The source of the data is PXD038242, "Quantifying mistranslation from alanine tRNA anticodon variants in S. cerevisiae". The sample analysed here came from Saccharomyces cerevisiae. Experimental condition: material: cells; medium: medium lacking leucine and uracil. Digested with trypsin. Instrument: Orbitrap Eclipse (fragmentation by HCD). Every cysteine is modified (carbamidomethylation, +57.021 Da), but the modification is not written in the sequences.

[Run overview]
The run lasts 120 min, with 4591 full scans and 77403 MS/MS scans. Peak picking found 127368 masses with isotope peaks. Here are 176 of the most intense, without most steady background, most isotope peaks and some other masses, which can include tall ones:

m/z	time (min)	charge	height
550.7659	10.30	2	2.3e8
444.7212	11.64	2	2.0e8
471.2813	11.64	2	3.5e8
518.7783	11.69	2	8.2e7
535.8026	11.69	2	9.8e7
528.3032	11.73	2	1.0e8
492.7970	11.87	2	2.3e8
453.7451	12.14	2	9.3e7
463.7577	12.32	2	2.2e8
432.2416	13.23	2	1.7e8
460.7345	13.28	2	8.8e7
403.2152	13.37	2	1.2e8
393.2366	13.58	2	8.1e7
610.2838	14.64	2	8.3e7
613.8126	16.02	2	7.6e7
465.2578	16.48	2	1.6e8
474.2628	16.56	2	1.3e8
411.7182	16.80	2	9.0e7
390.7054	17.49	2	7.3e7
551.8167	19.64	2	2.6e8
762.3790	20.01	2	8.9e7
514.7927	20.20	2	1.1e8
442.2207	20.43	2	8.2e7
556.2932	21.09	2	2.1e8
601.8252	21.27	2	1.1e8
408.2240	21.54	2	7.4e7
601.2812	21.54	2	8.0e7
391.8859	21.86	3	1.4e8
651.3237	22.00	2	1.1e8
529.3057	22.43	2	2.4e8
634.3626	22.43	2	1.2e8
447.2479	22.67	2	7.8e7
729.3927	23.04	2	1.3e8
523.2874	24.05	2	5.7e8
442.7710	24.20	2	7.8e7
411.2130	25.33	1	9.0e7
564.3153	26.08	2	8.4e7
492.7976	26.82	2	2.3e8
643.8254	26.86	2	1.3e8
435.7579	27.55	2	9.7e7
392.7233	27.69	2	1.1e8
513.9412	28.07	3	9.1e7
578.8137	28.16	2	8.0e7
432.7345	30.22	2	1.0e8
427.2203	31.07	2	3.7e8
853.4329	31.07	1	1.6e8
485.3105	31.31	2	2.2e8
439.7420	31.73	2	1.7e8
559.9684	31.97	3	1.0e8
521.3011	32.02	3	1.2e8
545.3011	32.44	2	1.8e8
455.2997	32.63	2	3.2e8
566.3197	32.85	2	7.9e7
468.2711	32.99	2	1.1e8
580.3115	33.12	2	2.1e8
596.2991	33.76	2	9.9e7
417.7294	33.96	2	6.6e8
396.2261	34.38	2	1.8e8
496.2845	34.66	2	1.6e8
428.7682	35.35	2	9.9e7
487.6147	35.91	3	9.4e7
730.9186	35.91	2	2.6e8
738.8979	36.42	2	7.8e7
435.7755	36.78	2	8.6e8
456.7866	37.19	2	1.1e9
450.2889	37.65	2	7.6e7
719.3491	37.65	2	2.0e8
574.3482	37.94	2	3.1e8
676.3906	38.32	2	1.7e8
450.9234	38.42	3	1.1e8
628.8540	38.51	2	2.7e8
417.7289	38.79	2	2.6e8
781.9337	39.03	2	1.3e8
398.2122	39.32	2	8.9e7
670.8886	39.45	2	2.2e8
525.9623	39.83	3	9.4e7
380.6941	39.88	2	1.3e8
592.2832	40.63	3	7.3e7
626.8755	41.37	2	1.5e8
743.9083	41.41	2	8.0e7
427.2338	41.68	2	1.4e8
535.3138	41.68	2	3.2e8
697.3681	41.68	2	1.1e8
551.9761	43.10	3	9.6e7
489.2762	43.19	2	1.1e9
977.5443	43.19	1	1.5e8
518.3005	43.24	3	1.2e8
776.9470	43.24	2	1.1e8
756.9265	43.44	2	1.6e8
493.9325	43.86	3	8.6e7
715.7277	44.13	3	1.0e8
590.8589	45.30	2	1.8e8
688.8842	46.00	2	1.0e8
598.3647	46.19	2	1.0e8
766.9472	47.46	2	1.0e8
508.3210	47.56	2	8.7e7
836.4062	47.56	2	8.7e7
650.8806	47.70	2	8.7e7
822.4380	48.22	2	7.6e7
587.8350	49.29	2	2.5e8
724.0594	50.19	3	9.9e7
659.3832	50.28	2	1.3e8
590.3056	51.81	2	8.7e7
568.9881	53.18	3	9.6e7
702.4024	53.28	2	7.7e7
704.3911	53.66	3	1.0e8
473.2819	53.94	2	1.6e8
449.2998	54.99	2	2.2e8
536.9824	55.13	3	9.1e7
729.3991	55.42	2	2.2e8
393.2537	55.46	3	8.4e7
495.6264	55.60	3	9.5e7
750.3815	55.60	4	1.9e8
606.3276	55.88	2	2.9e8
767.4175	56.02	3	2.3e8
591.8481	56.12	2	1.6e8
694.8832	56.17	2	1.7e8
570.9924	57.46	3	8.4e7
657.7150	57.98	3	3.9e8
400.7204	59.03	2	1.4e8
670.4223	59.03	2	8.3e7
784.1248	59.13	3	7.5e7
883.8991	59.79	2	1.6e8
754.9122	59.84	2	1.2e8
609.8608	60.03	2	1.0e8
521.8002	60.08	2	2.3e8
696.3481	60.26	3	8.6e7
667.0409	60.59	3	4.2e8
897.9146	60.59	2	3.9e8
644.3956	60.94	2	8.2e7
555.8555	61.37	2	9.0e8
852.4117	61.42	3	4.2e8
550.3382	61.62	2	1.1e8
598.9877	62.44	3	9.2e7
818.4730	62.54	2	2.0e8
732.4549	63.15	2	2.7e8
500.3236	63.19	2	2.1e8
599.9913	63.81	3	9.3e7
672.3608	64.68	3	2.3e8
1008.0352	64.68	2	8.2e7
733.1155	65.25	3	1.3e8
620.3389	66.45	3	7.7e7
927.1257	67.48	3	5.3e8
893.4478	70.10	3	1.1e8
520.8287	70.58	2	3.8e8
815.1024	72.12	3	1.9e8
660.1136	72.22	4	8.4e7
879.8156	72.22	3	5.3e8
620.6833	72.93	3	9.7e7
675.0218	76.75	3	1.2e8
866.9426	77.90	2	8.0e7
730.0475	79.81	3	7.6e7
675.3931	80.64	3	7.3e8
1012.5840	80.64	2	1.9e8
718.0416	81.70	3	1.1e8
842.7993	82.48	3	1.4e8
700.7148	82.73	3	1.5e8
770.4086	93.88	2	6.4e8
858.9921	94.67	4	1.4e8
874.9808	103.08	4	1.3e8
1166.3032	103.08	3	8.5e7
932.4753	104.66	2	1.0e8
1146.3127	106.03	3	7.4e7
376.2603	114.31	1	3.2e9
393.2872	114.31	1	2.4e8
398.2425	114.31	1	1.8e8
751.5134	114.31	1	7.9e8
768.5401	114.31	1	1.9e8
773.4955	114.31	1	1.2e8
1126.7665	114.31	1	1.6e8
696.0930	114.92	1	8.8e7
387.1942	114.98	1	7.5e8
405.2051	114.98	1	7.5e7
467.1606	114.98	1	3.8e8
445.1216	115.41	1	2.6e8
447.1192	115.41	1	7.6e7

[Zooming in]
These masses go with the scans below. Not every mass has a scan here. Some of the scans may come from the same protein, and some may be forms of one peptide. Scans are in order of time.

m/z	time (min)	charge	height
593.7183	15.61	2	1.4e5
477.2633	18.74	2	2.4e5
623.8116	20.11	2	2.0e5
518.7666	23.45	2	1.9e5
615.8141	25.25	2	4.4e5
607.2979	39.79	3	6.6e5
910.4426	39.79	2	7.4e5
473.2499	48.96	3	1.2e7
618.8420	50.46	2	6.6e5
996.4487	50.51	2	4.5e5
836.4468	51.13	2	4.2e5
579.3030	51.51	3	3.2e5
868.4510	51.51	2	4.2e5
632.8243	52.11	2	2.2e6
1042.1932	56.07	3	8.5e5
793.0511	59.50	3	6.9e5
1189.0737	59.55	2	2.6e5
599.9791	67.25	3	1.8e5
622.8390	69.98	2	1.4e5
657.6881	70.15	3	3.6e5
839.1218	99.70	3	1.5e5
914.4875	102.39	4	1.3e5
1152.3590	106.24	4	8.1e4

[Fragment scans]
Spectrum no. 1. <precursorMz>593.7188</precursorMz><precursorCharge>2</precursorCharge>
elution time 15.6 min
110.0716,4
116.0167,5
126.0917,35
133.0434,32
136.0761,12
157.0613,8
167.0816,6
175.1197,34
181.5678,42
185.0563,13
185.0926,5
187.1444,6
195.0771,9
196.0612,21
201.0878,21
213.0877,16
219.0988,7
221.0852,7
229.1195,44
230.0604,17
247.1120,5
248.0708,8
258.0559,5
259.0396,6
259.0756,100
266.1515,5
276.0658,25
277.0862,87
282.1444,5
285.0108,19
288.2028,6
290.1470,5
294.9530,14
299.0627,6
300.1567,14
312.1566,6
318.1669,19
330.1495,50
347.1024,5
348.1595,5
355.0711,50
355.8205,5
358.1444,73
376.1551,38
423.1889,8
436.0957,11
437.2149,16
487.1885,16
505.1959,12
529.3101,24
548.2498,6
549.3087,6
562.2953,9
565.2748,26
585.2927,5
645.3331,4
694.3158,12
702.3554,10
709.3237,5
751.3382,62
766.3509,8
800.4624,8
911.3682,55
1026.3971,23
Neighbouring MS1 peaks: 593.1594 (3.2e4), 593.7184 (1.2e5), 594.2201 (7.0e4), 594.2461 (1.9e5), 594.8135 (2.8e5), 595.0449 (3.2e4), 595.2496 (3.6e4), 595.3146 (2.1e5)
Ion assignments: 751.3382: y6, 911.3682: y7, 175.1197: y1, 133.0434: a1, 565.2748: y4, 276.0658: b2, 1026.3971: y8, 437.2149: y3, 694.3158: y5, 436.0957: b3, 248.0708: a2, 548.2498: y4-17, 347.1024: int(CGE), 290.1470: y2, 258.0559: b2-18
Matches:
* CDCGEQFDR, 99%

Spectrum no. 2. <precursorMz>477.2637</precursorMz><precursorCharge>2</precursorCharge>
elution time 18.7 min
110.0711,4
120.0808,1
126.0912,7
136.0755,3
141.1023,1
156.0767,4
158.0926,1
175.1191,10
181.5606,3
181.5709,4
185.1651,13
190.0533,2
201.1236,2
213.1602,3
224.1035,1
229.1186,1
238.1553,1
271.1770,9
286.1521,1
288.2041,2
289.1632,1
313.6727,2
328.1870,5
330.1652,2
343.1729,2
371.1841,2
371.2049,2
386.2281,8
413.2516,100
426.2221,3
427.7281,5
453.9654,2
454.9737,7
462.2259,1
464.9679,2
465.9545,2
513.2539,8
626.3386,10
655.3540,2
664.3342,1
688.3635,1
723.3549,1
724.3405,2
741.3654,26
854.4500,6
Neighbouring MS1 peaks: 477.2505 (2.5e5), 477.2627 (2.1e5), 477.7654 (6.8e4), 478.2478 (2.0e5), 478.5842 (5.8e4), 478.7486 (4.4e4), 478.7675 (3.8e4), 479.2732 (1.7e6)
Ion assignments: 741.3654: y6, 185.1651: a2, 626.3386: y5, 175.1191: y1, 513.2539: y4, 854.4500: y7, 427.7281: y7^2+, 328.1870: b3, 110.0711: Imm-H, 213.1602: b2, 426.2221: y3, 313.6727: y5^2+, 724.3405: y6-17, 371.1841: y6^2+, 289.1632: y2, 158.0926: y1-17, 723.3549: y6-18
Matches:
* VLDLSHNR, 99%

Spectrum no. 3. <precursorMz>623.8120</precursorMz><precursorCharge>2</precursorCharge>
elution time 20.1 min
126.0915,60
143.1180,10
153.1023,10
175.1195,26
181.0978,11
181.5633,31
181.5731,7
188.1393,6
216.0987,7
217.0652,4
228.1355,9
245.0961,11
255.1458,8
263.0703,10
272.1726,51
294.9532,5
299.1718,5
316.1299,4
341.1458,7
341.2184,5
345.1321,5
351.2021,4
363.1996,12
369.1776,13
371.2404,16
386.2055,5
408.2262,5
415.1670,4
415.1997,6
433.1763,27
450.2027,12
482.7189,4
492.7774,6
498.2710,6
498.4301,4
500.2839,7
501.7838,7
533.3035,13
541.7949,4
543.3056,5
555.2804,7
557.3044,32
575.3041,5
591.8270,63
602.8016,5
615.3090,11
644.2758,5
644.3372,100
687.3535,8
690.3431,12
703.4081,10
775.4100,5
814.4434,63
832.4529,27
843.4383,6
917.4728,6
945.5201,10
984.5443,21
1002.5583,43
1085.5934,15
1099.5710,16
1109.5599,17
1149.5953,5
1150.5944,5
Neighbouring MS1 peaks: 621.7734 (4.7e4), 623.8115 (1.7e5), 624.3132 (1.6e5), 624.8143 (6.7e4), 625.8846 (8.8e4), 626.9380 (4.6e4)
Ion assignments: 644.3372: y6, 814.4434: y7, 126.0915: Imm-K(ac)-17, 272.1726: y2, 557.3044: y5, 433.1763: b3, 175.1195: y1, 984.5443: y8, 371.2404: y3, 1099.5710: y9, 369.1776: b3-64, 263.0703: b2, 143.1180: Imm-K(ac), 255.1458: y2-17, 500.2839: y4, 492.7774: y8^2+, 341.2184: int(K[Acetyl]K[Acetyl]), 415.1670: b3-18
Matches:
* M[Oxidation]DK[Acetyl]K[Acetyl]SGEVPR, 90%

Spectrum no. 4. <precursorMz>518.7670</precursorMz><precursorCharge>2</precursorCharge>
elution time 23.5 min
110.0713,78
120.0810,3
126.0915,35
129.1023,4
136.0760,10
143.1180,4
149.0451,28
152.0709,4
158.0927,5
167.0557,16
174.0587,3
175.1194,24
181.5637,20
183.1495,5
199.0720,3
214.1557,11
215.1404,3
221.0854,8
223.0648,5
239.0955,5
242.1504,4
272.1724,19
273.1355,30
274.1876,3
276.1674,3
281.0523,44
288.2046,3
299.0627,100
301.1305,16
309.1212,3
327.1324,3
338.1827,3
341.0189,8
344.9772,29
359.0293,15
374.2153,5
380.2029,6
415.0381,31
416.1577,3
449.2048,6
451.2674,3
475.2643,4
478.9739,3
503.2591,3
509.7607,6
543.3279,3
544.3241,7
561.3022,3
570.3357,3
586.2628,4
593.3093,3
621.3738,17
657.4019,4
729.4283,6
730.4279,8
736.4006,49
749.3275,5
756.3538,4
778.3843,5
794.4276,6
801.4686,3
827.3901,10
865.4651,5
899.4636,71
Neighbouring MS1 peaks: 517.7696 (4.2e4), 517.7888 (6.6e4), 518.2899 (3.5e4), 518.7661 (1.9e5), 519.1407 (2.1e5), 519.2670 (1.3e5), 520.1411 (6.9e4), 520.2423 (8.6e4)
Ion assignments: 110.0713: Imm-H, 899.4636: y6, 736.4006: y5, 126.0915: Imm-K(ac)-17, 273.1355: a2, 175.1194: y1, 621.3738: y4, 301.1305: b2, 136.0760: Imm-Y, 509.7607: p-18^2+, 449.2048: int(YDK[Acetyl]), 749.3275: b5, 158.0927: y1-17, 586.2628: b4, 143.1180: Imm-K(ac), 416.1577: b3, 451.2674: y3, 288.2046: y2
Matches:
* HYDK[Acetyl]YLR, 99%

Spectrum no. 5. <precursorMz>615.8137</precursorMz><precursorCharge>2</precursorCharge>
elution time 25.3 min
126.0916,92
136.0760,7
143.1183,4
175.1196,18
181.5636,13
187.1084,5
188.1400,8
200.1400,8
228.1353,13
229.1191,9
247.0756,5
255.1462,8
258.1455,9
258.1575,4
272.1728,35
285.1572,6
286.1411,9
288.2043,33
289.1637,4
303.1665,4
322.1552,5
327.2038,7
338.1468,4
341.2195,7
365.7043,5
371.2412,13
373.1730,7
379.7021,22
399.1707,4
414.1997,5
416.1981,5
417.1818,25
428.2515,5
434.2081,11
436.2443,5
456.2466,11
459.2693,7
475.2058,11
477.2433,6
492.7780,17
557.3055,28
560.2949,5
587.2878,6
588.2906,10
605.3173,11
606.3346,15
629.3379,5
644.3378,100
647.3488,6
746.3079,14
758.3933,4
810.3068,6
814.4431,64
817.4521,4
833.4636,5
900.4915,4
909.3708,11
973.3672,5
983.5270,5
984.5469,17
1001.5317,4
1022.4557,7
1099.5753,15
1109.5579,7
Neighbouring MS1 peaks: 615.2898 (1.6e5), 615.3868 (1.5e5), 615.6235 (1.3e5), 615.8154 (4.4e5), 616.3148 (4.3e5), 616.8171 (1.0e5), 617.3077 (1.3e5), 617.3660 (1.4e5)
Compared with scan 3, this peptide measures about 16.00 Da lighter. Recurring here: scan 3's y2, y3, y5, y6, y7, y8, y8^2+ and y9. Shifted by that mass: scan 3's b2 to 247.0756, b3 to 417.1818.
Ion assignments: 644.3378: y6, 126.0916: Imm-K(ac)-17, 814.4431: y7, 272.1728: y2, 557.3055: y5, 417.1818: b3, 175.1196: y1, 492.7780: y8^2+, 984.5469: y8, 1099.5753: y9, 371.2412: y3, 456.2466: int(DK[Acetyl]K[Acetyl]), 286.1411: int(DK[Acetyl]), 229.1191: int(EV), 258.1455: int(K[Acetyl]S), 255.1462: y2-17, 373.1730: int(SGEV), 341.2195: int(K[Acetyl]K[Acetyl]), 587.2878: b4, 428.2515: int(K[Acetyl]K[Acetyl]S), 247.0756: b2, 399.1707: b3-18, 143.1183: Imm-K(ac)
Matches:
* MDK[Acetyl]K[Acetyl]SGEVPR, 90%

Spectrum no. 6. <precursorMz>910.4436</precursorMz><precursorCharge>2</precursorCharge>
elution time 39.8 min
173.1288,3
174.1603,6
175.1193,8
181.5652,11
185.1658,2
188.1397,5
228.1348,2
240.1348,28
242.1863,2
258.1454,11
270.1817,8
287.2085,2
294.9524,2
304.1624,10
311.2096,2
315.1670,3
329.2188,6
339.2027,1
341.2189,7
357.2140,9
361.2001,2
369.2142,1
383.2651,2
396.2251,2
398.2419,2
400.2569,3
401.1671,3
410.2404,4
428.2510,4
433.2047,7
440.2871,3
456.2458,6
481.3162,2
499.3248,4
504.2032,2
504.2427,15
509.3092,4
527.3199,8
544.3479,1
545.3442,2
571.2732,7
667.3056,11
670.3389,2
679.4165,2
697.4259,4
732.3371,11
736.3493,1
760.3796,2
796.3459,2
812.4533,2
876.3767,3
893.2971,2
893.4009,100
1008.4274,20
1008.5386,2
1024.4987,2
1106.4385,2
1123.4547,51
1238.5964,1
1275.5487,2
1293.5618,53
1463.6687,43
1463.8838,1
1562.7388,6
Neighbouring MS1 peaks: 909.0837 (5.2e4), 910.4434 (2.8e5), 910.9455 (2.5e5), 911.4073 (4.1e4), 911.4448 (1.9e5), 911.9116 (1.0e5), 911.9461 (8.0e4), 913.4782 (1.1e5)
Ion assignments: 893.4009: y7, 1293.5618: y10, 1123.4547: y9, 1463.6687: y11, 240.1348: b3-18, 1008.4274: y8, 504.2427: y4, 667.3056: y5, 732.3371: y11^2+, 258.1454: b3, 304.1624: y2, 357.2140: b4, 527.3199: b5, 175.1193: y1, 270.1817: int(VK[Acetyl]), 571.2732: int(K[Acetyl]K[Acetyl]DD), 341.2189: int(K[Acetyl]K[Acetyl]), 433.2047: y3, 1562.7388: y12, 329.2188: a4, 456.2458: int(K[Acetyl]K[Acetyl]D), 697.4259: b6, 499.3248: a5, 509.3092: b5-18, 876.3767: y7-17, 440.2871: int(VK[Acetyl]K[Acetyl]), 401.1671: int(K[Acetyl]DD), 679.4165: b6-18, 242.1863: int(VK[Acetyl]-28), 796.3459: y6, 812.4533: b7, 383.2651: int(LVK[Acetyl]), 1275.5487: y10-18, 1106.4385: y9-17, 339.2027: b4-18
Matches:
* GSLVK[Acetyl]K[Acetyl]DDPEYAEER, 90%

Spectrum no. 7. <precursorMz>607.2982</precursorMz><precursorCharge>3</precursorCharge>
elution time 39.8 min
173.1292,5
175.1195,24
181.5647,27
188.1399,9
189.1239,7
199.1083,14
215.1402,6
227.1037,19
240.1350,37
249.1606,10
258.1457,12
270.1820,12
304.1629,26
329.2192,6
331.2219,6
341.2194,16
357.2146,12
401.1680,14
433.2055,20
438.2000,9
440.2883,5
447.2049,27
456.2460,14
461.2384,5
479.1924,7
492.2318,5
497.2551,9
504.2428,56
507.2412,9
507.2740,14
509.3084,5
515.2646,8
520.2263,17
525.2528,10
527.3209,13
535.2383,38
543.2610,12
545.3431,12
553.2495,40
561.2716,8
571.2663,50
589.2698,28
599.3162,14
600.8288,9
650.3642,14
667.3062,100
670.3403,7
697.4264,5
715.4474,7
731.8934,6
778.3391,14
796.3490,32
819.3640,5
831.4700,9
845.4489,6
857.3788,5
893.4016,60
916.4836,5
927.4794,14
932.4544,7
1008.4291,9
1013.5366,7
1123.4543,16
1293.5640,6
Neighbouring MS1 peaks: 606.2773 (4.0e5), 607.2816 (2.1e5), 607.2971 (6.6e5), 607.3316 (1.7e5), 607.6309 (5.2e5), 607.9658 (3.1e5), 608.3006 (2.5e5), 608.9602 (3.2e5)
Same neutral mass as scan 6, at another charge and at about the same time. The peaks in common include that scan's y3, y4, y5, y6, y7, y8, y9 and y10.
Ion assignments: 667.3062: y5, 893.4016: y7, 504.2428: y4, 240.1350: b3-18, 796.3490: y6, 447.2049: y7^2+, 304.1629: y2, 175.1195: y1, 433.2055: y3, 227.1037: int(PE), 1123.4543: y9, 341.2194: int(K[Acetyl]K[Acetyl]), 456.2460: int(K[Acetyl]K[Acetyl]D), 401.1680: int(K[Acetyl]DD), 778.3391: y6-18, 927.4794: b8, 199.1083: int(PE-28), 527.3209: b5, 270.1820: int(VK[Acetyl]), 258.1457: b3, 357.2146: b4, 438.2000: y7-18^2+, 1008.4291: y8, 329.2192: a4, 1293.5640: y10, 509.3084: b5-18, 697.4264: b6, 440.2883: int(VK[Acetyl]K[Acetyl])
Matches:
* GSLVK[Acetyl]K[Acetyl]DDPEYAEER, 90%

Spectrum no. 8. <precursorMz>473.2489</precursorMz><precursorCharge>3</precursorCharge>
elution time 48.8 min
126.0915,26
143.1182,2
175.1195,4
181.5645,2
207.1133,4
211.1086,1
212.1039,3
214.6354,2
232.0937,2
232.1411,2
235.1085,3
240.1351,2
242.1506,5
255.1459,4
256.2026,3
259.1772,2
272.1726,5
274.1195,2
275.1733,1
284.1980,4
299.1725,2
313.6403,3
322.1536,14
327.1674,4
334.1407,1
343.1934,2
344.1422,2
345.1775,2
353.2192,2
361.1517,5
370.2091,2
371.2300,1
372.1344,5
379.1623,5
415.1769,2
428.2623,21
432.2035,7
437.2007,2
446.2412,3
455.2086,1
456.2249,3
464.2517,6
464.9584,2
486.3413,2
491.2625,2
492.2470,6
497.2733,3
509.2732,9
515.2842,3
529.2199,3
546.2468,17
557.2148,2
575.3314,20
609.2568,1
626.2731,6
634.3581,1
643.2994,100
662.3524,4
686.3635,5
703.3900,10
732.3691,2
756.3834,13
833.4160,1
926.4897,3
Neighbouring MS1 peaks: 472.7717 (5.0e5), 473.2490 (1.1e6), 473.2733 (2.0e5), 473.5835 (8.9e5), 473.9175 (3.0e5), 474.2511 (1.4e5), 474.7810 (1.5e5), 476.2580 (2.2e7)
Ion assignments: no ion series assigned
Matches: not identified

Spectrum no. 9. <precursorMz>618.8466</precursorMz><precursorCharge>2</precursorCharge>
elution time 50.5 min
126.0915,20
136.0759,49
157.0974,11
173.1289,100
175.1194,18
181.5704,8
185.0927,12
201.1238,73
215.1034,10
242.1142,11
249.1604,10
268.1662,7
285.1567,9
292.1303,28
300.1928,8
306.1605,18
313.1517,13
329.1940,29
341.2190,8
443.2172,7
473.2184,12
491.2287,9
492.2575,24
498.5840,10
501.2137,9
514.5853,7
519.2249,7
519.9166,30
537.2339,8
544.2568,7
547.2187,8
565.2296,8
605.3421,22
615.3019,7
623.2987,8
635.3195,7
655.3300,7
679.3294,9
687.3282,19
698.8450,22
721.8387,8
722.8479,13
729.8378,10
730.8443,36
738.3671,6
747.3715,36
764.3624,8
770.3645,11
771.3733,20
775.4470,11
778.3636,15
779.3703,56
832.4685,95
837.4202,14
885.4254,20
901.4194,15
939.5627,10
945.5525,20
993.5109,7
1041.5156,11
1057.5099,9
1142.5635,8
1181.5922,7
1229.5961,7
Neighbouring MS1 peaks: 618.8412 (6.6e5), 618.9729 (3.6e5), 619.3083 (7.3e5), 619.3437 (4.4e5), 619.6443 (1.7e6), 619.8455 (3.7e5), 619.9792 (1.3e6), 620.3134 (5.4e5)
Ion assignments: 832.4685: y7, 136.0759: Imm-Y, 329.1940: y3, 292.1303: b3, 492.2575: y4, 605.3421: y5, 945.5525: y8, 126.0915: Imm-K(ac)-17, 175.1194: y1, 775.4470: y6, 341.2190: int(IGK[Acetyl])
Matches:
* GAYIGK[Acetyl]LYPGR, 90%

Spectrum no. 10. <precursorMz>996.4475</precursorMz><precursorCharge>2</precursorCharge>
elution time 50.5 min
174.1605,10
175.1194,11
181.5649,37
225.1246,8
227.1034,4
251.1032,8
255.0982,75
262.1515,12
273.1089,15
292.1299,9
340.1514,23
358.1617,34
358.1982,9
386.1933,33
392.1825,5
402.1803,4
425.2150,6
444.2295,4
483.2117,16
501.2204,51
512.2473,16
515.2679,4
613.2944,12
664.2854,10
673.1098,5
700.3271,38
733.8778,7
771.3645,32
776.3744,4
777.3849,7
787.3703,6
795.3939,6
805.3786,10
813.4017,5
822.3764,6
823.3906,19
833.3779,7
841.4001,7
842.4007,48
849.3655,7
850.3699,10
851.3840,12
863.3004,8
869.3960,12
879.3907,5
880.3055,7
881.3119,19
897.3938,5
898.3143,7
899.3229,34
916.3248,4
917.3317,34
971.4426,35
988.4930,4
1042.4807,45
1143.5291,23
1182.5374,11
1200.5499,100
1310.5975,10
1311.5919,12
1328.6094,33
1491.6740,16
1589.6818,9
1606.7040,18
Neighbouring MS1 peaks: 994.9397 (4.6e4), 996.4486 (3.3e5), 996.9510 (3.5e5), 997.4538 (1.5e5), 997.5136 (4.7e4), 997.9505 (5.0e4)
Ion assignments: 1200.5499: y12, 255.0982: b2-18, 501.2204: b4, 842.4007: y8, 1042.4807: y10, 700.3271: y6, 971.4426: y9, 358.1617: int(ELD), 386.1933: b3, 1328.6094: y13, 771.3645: y7, 1143.5291: y11, 340.1514: int(ELD-18), 1606.7040: y15, 1491.6740: y14, 512.2473: y4, 483.2117: b4-18, 273.1089: b2, 851.3840: y16-18^2+, 613.2944: y5, 262.1515: y2, 1311.5919: y13-17, 1182.5374: y12-18, 175.1194: y1, 664.2854: b5, 1310.5975: y13-18, 358.1982: a3, 292.1299: int(YQ), 1589.6818: y15-17, 251.1032: int(SY), 849.3655: b7, 425.2150: y3, 392.1825: int(LDY)
Matches:
* [Acetyl]-TELDYQGTAEAASTSYSR, 99%

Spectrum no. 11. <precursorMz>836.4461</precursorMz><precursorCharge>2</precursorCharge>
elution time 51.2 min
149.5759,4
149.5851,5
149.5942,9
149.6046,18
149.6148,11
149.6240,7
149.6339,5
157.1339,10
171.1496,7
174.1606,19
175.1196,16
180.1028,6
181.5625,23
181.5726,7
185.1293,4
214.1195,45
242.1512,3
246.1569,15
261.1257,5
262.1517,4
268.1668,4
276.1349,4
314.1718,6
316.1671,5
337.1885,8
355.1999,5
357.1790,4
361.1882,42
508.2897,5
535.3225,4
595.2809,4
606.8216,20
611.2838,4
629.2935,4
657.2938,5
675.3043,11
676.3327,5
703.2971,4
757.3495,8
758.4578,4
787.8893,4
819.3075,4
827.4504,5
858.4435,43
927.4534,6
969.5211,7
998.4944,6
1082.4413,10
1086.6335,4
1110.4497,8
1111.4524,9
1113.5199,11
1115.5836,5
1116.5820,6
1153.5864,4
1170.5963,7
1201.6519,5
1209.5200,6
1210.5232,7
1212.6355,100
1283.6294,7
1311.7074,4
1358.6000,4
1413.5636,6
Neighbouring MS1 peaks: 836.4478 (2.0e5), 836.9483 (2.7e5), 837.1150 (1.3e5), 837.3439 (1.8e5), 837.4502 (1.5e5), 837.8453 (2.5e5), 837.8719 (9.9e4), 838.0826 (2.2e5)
Ion assignments: 1212.6355: y11, 214.1195: b2, 858.4435: y8, 361.1882: b3, 606.8216: y11^2+, 175.1196: y1, 337.1885: int(PSK[Acetyl]-18), 1116.5820: y10 13C, 355.1999: int(PSK[Acetyl]), 1115.5836: y10, 268.1668: int(K[Acetyl]P), 262.1517: y2, 1311.7074: y12
Matches:
* VNFVPSK[Acetyl]PLSNNASR, 85%

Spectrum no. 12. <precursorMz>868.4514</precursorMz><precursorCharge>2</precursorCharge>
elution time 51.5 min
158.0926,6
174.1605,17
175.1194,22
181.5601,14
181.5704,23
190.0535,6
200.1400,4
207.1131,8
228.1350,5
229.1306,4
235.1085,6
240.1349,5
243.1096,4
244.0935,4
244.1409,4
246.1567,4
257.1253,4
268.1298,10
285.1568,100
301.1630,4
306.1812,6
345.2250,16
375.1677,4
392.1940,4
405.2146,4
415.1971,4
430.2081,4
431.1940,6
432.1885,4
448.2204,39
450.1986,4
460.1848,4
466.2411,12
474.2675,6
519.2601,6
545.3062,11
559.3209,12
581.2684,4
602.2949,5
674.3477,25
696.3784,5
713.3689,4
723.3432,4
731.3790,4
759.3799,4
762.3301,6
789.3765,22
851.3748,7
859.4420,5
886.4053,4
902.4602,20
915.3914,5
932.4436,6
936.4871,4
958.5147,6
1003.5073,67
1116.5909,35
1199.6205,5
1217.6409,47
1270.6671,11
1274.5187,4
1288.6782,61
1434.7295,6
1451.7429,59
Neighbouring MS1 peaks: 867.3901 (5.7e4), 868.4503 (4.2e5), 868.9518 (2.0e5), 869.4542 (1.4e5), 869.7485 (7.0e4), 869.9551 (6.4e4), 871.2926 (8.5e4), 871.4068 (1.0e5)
Ion assignments: 285.1568: b2, 1003.5073: y8, 1288.6782: y11, 1451.7429: y12, 1217.6409: y10, 448.2204: b3, 1116.5909: y9, 674.3477: y5, 175.1194: y1, 789.3765: y6, 902.4602: y7, 345.2250: y2, 545.3062: y4, 1270.6671: y11-18, 268.1298: b2-17, 207.1131: int(YA-28), 431.1940: b3-17, 519.2601: b4, 158.0926: y1-17, 235.1085: int(YA), 474.2675: y3, 602.2949: b5-18, 1199.6205: y10-18, 859.4420: p-18^2+, 405.2146: int(K[Acetyl]YA), 430.2081: b3-18
Matches:
* NK[Acetyl]YATLTIDEAEK[Acetyl]R, 90%

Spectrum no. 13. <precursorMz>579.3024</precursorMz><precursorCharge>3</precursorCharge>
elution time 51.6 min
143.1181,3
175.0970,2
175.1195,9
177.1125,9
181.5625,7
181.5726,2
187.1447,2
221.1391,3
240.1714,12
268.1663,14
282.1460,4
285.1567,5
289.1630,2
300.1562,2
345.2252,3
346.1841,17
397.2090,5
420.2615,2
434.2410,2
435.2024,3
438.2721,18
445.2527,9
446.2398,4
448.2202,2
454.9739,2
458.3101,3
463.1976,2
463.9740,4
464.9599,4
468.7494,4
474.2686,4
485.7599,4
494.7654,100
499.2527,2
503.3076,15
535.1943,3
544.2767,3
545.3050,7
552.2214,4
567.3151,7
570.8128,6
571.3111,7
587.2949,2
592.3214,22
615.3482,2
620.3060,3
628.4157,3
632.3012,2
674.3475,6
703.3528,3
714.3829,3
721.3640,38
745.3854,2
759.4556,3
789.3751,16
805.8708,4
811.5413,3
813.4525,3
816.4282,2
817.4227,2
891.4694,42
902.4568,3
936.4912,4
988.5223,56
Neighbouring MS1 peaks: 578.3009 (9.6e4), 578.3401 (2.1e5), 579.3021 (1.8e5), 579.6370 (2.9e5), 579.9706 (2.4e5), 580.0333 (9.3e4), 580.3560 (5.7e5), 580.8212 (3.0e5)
Ion assignments: 789.3751: y6, 175.1195: y1, 545.3050: y4, 674.3475: y5, 285.1567: b2, 474.2686: y3, 345.2252: y2, 620.3060: b5, 902.4568: y7, 143.1181: Imm-K(ac), 448.2202: b3, 816.4282: b7-18, 587.2949: b10-18^2+
Matches:
* NK[Acetyl]YATLTIDEAEK[Acetyl]R, 40%

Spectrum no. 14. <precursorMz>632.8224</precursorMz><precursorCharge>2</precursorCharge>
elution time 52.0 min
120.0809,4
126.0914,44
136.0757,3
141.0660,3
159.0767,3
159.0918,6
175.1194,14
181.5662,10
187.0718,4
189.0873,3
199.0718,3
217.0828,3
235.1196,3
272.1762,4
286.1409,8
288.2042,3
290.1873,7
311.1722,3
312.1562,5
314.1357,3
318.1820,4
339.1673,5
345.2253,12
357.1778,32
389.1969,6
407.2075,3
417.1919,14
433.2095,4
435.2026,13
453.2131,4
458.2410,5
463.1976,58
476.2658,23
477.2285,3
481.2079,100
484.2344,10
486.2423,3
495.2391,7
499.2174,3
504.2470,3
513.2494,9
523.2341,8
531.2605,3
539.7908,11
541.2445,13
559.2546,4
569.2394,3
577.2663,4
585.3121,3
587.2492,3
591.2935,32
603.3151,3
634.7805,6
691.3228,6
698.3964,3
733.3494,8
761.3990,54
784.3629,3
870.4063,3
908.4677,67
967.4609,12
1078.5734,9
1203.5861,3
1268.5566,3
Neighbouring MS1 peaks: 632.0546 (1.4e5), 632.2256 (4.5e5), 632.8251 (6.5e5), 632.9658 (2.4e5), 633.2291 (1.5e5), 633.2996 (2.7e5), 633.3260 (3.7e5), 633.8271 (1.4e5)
Ion assignments: no ion series assigned
Matches: no confident match

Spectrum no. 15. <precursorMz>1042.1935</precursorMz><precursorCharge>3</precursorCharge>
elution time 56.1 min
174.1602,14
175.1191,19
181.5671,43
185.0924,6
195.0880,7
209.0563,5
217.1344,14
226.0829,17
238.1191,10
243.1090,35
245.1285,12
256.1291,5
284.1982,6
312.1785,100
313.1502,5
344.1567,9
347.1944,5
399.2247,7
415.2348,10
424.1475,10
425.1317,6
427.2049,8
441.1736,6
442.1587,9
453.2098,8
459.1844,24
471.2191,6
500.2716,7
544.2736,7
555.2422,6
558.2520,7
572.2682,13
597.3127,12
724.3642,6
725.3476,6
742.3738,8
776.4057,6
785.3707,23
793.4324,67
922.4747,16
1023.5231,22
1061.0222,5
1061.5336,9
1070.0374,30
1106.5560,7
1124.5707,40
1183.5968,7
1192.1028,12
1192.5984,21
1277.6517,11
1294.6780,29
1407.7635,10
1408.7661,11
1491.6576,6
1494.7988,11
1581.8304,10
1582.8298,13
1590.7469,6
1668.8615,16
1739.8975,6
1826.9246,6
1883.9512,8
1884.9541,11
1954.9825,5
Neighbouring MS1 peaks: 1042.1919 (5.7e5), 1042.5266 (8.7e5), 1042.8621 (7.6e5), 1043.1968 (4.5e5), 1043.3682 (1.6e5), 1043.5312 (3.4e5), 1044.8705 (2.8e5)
Ion assignments: 312.1785: y2, 793.4324: y6, 1124.5707: y9, 243.1090: b2, 1070.0374: y20^2+, 1294.6780: y10, 459.1844: b4, 1023.5231: y8, 1192.5984: y22^2+ 13C, 175.1191: y1, 226.0829: b2-17, 1668.8615: y14, 922.4747: y7, 217.1344: int(PF-28), 572.2682: b5, 1582.8298: y13 13C, 597.3127: y4, 1192.1028: y22^2+, 245.1285: int(PF), 1494.7988: y12, 1884.9541: y17 13C, 1277.6517: y10-17, 1408.7661: y11 13C, 238.1191: int(PSA-18), 415.2348: int(K[Acetyl]PF), 1407.7635: y11, 1581.8304: y13, 442.1587: b4-17, 1061.5336: y20-17^2+, 344.1567: b3, 742.3738: b6, 1883.9512: y17, 427.2049: y3, 500.2716: int(TDLK[Acetyl]), 1106.5560: y9-18, 399.2247: int(DLK[Acetyl]), 544.2736: a5, 1183.5968: y22-17^2+, 1739.8975: y15, 471.2191: int(PSAGSA), 724.3642: b6-18, 725.3476: b6-17, 555.2422: b5-17, 441.1736: b4-18, 185.0924: int(PS), 284.1982: int(LK[Acetyl]), 1826.9246: y16, 776.4057: y6-17, 256.1291: int(PSA), 1954.9825: y18, 313.1502: int(PSAG)
Matches:
* NQTDLK[Acetyl]PFPSAGSASSSIK[Acetyl]TTEPVK[Acetyl]DHR, 90%

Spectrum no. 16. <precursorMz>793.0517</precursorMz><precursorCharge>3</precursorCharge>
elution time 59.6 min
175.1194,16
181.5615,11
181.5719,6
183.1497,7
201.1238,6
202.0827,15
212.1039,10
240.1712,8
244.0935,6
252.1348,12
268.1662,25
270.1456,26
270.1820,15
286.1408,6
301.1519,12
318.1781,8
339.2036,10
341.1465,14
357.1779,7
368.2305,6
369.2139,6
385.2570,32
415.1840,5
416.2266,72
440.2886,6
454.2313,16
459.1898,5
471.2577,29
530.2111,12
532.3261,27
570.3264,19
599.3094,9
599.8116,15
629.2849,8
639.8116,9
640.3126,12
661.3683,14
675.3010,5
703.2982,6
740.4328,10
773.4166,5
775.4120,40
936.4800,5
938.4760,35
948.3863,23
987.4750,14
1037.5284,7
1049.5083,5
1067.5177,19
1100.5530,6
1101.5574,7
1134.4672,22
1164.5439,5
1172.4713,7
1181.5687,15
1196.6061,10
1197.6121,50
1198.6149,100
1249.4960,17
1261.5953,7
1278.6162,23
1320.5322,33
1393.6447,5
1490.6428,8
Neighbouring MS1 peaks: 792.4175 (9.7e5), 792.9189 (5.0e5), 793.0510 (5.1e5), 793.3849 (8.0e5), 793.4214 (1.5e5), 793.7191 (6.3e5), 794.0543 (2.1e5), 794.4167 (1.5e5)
Ion assignments: 775.4120: y6, 938.4760: y7, 385.2570: y3, 471.2577: b4, 532.3261: y4, 1278.6162: y10, 570.3264: b5, 1067.5177: y8, 454.2313: b4-17, 175.1194: y1, 1181.5687: y9, 202.0827: b2, 341.1465: int(PNE), 661.3683: y5, 301.1519: b3, 530.2111: int(K[Acetyl]DED), 640.3126: y10^2+ 13C, 740.4328: b6, 639.8116: y10^2+, 1261.5953: y10-17, 368.2305: y3-17, 440.2886: int(K[Acetyl]VK[Acetyl]), 1049.5083: y8-18, 415.1840: int(K[Acetyl]DE), 1164.5439: y9-17, 1393.6447: y11
Matches:
* SNVK[Acetyl]VK[Acetyl]DEDPNEYNEFPLR, 90%

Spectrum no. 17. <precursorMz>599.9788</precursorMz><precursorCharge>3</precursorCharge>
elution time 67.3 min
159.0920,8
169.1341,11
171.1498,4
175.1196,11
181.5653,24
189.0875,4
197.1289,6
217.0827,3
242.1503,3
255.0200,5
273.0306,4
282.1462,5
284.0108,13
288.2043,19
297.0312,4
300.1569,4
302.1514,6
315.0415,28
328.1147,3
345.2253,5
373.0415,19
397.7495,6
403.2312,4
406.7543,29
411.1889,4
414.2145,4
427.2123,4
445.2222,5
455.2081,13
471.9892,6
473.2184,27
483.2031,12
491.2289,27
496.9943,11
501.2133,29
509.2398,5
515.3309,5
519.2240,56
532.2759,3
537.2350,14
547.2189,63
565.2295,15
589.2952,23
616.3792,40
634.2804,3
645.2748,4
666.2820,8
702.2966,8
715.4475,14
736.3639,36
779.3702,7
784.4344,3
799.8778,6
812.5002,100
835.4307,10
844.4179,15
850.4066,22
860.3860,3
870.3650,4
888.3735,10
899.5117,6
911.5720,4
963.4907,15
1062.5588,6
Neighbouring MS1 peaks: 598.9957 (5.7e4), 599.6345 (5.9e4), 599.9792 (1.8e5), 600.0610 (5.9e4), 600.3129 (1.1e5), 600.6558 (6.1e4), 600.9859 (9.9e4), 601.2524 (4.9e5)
Ion assignments: 736.3639: y6, 589.2952: y5, 850.4066: b7, 288.2043: y2, 963.4907: b8, 175.1196: y1, 835.4307: y7, 666.2820: b5, 779.3702: b6, 1062.5588: b9, 403.2312: y3, 532.2759: y4
Matches:
* DNK[Acetyl]EHLAIVFGEDIR, 98%

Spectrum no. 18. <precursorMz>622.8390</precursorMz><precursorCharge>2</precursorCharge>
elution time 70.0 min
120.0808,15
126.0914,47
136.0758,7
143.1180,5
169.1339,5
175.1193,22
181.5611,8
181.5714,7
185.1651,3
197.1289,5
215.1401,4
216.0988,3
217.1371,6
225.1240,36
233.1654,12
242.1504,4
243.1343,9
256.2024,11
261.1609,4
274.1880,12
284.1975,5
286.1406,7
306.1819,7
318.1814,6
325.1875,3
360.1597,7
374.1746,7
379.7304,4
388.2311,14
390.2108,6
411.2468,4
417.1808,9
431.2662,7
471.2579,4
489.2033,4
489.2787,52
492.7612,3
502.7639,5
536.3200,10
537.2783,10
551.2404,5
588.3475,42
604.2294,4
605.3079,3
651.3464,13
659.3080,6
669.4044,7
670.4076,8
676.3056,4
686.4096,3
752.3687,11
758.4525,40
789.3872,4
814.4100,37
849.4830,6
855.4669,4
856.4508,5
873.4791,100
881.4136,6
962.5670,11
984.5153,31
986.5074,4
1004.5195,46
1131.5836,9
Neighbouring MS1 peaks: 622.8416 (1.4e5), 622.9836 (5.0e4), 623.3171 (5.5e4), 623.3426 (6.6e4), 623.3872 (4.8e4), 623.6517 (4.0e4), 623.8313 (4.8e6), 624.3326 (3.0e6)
Ion assignments: 126.0914: Imm-K(ac)-17, 814.4100: y6, 984.5153: y7, 175.1193: y1, 120.0808: Imm-F, 651.3464: y5, 233.1654: a2, 536.3200: y4, 1131.5836: y8, 136.0758: Imm-Y, 431.2662: b3, 143.1180: Imm-K(ac), 261.1609: b2, 492.7612: y7^2+
Matches:
* IFK[Acetyl]YDFLTR, 99%

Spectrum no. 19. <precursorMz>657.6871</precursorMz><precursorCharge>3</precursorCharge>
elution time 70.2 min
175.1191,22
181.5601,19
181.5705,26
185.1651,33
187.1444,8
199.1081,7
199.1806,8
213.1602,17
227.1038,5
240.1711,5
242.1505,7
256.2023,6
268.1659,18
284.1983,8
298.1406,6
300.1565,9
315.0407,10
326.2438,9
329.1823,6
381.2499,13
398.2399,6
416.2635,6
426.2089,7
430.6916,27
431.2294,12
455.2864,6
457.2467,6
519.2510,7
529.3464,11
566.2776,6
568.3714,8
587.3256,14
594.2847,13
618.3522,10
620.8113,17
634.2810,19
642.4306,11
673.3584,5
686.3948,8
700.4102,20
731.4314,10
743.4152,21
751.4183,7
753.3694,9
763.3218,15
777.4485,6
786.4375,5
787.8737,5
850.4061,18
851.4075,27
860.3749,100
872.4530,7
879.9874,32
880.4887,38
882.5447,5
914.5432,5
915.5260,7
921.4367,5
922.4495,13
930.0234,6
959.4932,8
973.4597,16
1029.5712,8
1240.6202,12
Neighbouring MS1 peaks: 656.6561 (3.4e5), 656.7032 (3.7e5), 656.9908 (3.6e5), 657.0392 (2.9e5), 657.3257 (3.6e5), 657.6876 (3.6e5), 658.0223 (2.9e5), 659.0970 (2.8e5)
Ion assignments: 860.3749: y7, 185.1651: a2, 430.6916: y7^2+, 175.1191: y1, 634.2810: y5, 620.8113: y10^2+, 213.1602: b2, 973.4597: y8, 763.3218: y6, 381.2499: int(PK[Acetyl]L), 1240.6202: y10, 431.2294: int(YPK[Acetyl]), 731.4314: b6, 326.2438: b3, 568.3714: b5, 519.2510: y4
Matches:
* VIIIEYPK[Acetyl]LPEDTNER, 99%

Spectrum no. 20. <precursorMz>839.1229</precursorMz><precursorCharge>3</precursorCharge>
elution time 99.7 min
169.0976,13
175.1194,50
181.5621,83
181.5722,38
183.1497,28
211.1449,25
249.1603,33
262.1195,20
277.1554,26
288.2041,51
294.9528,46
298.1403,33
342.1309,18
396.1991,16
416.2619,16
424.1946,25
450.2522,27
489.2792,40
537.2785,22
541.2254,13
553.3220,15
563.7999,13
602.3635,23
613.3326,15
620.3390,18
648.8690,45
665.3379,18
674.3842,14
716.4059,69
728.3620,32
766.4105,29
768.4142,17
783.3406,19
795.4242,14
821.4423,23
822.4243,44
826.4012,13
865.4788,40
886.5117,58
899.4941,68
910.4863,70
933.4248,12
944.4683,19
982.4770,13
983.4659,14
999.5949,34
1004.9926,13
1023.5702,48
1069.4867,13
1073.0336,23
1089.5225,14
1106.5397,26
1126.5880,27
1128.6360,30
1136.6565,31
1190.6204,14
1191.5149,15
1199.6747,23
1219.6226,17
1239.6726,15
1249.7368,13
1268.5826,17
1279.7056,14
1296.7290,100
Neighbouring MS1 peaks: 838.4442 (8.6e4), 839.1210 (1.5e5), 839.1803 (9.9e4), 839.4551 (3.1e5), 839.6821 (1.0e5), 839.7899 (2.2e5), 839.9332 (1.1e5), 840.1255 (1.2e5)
Ion assignments: 1296.7290: y11, 716.4059: y6, 886.5117: y7, 288.2041: y2, 175.1194: y1, 648.8690: y11^2+, 489.2792: y4, 999.5949: y8, 298.1403: int(PAE), 249.1603: a2, 1128.6360: y9, 277.1554: b2, 1106.5397: b10, 1199.6747: y10, 602.3635: y5, 1219.6226: b11, 1279.7056: y11-17
Matches:
* LYLN[Deamidated]GNSLTELPAEIK[Acetyl]NLSNLR, 70%
* LYLNGN[Deamidated]SLTELPAEIK[Acetyl]NLSNLR, 15%

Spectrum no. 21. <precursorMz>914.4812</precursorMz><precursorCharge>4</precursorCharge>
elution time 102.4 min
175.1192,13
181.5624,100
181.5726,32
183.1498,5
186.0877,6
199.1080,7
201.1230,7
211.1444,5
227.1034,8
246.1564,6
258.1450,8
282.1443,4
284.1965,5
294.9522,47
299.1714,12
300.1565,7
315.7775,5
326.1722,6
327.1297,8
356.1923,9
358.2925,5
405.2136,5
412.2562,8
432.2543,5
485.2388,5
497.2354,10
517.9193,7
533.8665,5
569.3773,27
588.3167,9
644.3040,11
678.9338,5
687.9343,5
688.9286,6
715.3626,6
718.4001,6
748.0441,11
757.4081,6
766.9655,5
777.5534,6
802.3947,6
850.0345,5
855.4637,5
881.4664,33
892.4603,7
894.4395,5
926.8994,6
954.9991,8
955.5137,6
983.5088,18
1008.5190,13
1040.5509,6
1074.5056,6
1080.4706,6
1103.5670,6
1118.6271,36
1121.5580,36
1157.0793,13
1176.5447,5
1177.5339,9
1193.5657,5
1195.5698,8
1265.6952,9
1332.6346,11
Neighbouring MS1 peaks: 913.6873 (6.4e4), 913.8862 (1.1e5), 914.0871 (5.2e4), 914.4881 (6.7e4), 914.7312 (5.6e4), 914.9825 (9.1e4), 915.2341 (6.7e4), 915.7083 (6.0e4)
Ion assignments: 1118.6271: y10, 881.4664: y15^2+, 569.3773: y5, 983.5088: y17^2+, 175.1192: y1, 644.3040: int(PNDK[Acetyl]F), 497.2354: int(PNDK[Acetyl]), 1265.6952: y11, 954.9991: y16^2+, 327.1297: int(PND), 300.1565: int(LGE), 715.3626: b13^2+, 718.4001: y12^2+, 246.1564: y2, 284.1965: b3, 405.2136: int(SK[Acetyl]F), 282.1443: int(LGE-18)
Matches:
* GLLGEVDPEYVSK[Acetyl]FIGFPNDK[Acetyl]FPSDHIPLLAR, 30%

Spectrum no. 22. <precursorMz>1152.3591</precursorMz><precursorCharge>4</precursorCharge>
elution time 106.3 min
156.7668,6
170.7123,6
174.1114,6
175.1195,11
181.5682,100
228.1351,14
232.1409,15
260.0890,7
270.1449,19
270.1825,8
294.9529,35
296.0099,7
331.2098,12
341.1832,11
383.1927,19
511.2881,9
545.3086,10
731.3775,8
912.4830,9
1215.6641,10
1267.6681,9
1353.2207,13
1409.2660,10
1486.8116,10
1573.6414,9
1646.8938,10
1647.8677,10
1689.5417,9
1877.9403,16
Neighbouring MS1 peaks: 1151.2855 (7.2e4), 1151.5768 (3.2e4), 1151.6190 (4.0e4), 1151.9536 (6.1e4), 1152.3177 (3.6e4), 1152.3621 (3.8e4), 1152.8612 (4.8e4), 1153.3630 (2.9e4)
Ion assignments: no ion series assigned
Matches: unidentified

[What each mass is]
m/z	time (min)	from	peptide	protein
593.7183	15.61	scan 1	CDCGEQFDR	RIB1
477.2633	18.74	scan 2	VLDLSHNR	CCR4
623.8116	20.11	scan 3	M[Oxidation]DK[Acetyl]K[Acetyl]SGEVPR	TFG1
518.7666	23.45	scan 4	HYDK[Acetyl]YLR	BIG1
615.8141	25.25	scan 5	MDK[Acetyl]K[Acetyl]SGEVPR	TFG1
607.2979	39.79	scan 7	GSLVK[Acetyl]K[Acetyl]DDPEYAEER	TFG1
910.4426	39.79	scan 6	GSLVK[Acetyl]K[Acetyl]DDPEYAEER	TFG1
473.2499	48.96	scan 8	no label	-
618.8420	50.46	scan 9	GAYIGK[Acetyl]LYPGR	RIB1
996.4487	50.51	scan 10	[Acetyl]-TELDYQGTAEAASTSYSR	ORM1
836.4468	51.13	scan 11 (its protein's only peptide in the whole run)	VNFVPSK[Acetyl]PLSNNASR	SAP1 (rests on one peptide)
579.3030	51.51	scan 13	NK[Acetyl]YATLTIDEAEK[Acetyl]R (only a guess)	TFG1, if the peptide is right
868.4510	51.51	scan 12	NK[Acetyl]YATLTIDEAEK[Acetyl]R	TFG1
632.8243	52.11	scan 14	no label	-
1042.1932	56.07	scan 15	NQTDLK[Acetyl]PFPSAGSASSSIK[Acetyl]TTEPVK[Acetyl]DHR	ORM1
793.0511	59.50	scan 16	SNVK[Acetyl]VK[Acetyl]DEDPNEYNEFPLR	TFG1
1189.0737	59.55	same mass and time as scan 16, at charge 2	SNVK[Acetyl]VK[Acetyl]DEDPNEYNEFPLR	TFG1
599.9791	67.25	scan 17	DNK[Acetyl]EHLAIVFGEDIR	RIB1
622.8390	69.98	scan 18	IFK[Acetyl]YDFLTR	CCR4
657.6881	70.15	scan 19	VIIIEYPK[Acetyl]LPEDTNER	BIG1
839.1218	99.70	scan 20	LYLN[Deamidated]GNSLTELPAEIK[Acetyl]NLSNLR (uncertain)	CCR4
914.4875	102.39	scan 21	GLLGEVDPEYVSK[Acetyl]FIGFPNDK[Acetyl]FPSDHIPLLAR (only a guess)	CCR4, if the peptide is right
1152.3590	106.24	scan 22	no label	-

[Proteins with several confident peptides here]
- Scans 1, 9 and 17: 3 peptides of GTP cyclohydrolase-2 (RIB1, P38066). These scans cover residues 60-74, 94-104 and 159-167 of its 345 residues.
- Scans 2, 18 and 20: 3 peptides of CCR4-Not complex 3'-5'-exoribonuclease subunit Ccr4 (CCR4, P31384). These scans cover residues 353-391 of its 837 residues. Scan 21 may belong here too.
- Scans 3, 5, 6, 7, 12 and 16: 4 peptides of Transcription initiation factor IIF subunit alpha (TFG1, P41895). These scans cover residues 56-70, 86-104 and 399-422 of its 735 residues. Scan 13 may belong here too.
- Scans 4 and 19: 2 peptides of Protein BIG1 (BIG1, P38813). These scans cover residues 159-174 and 180-186 of its 335 residues.
- Scans 10 and 15: 2 peptides of Protein ORM1 (ORM1, P53224). These scans cover residues 2-47 of its 222 residues.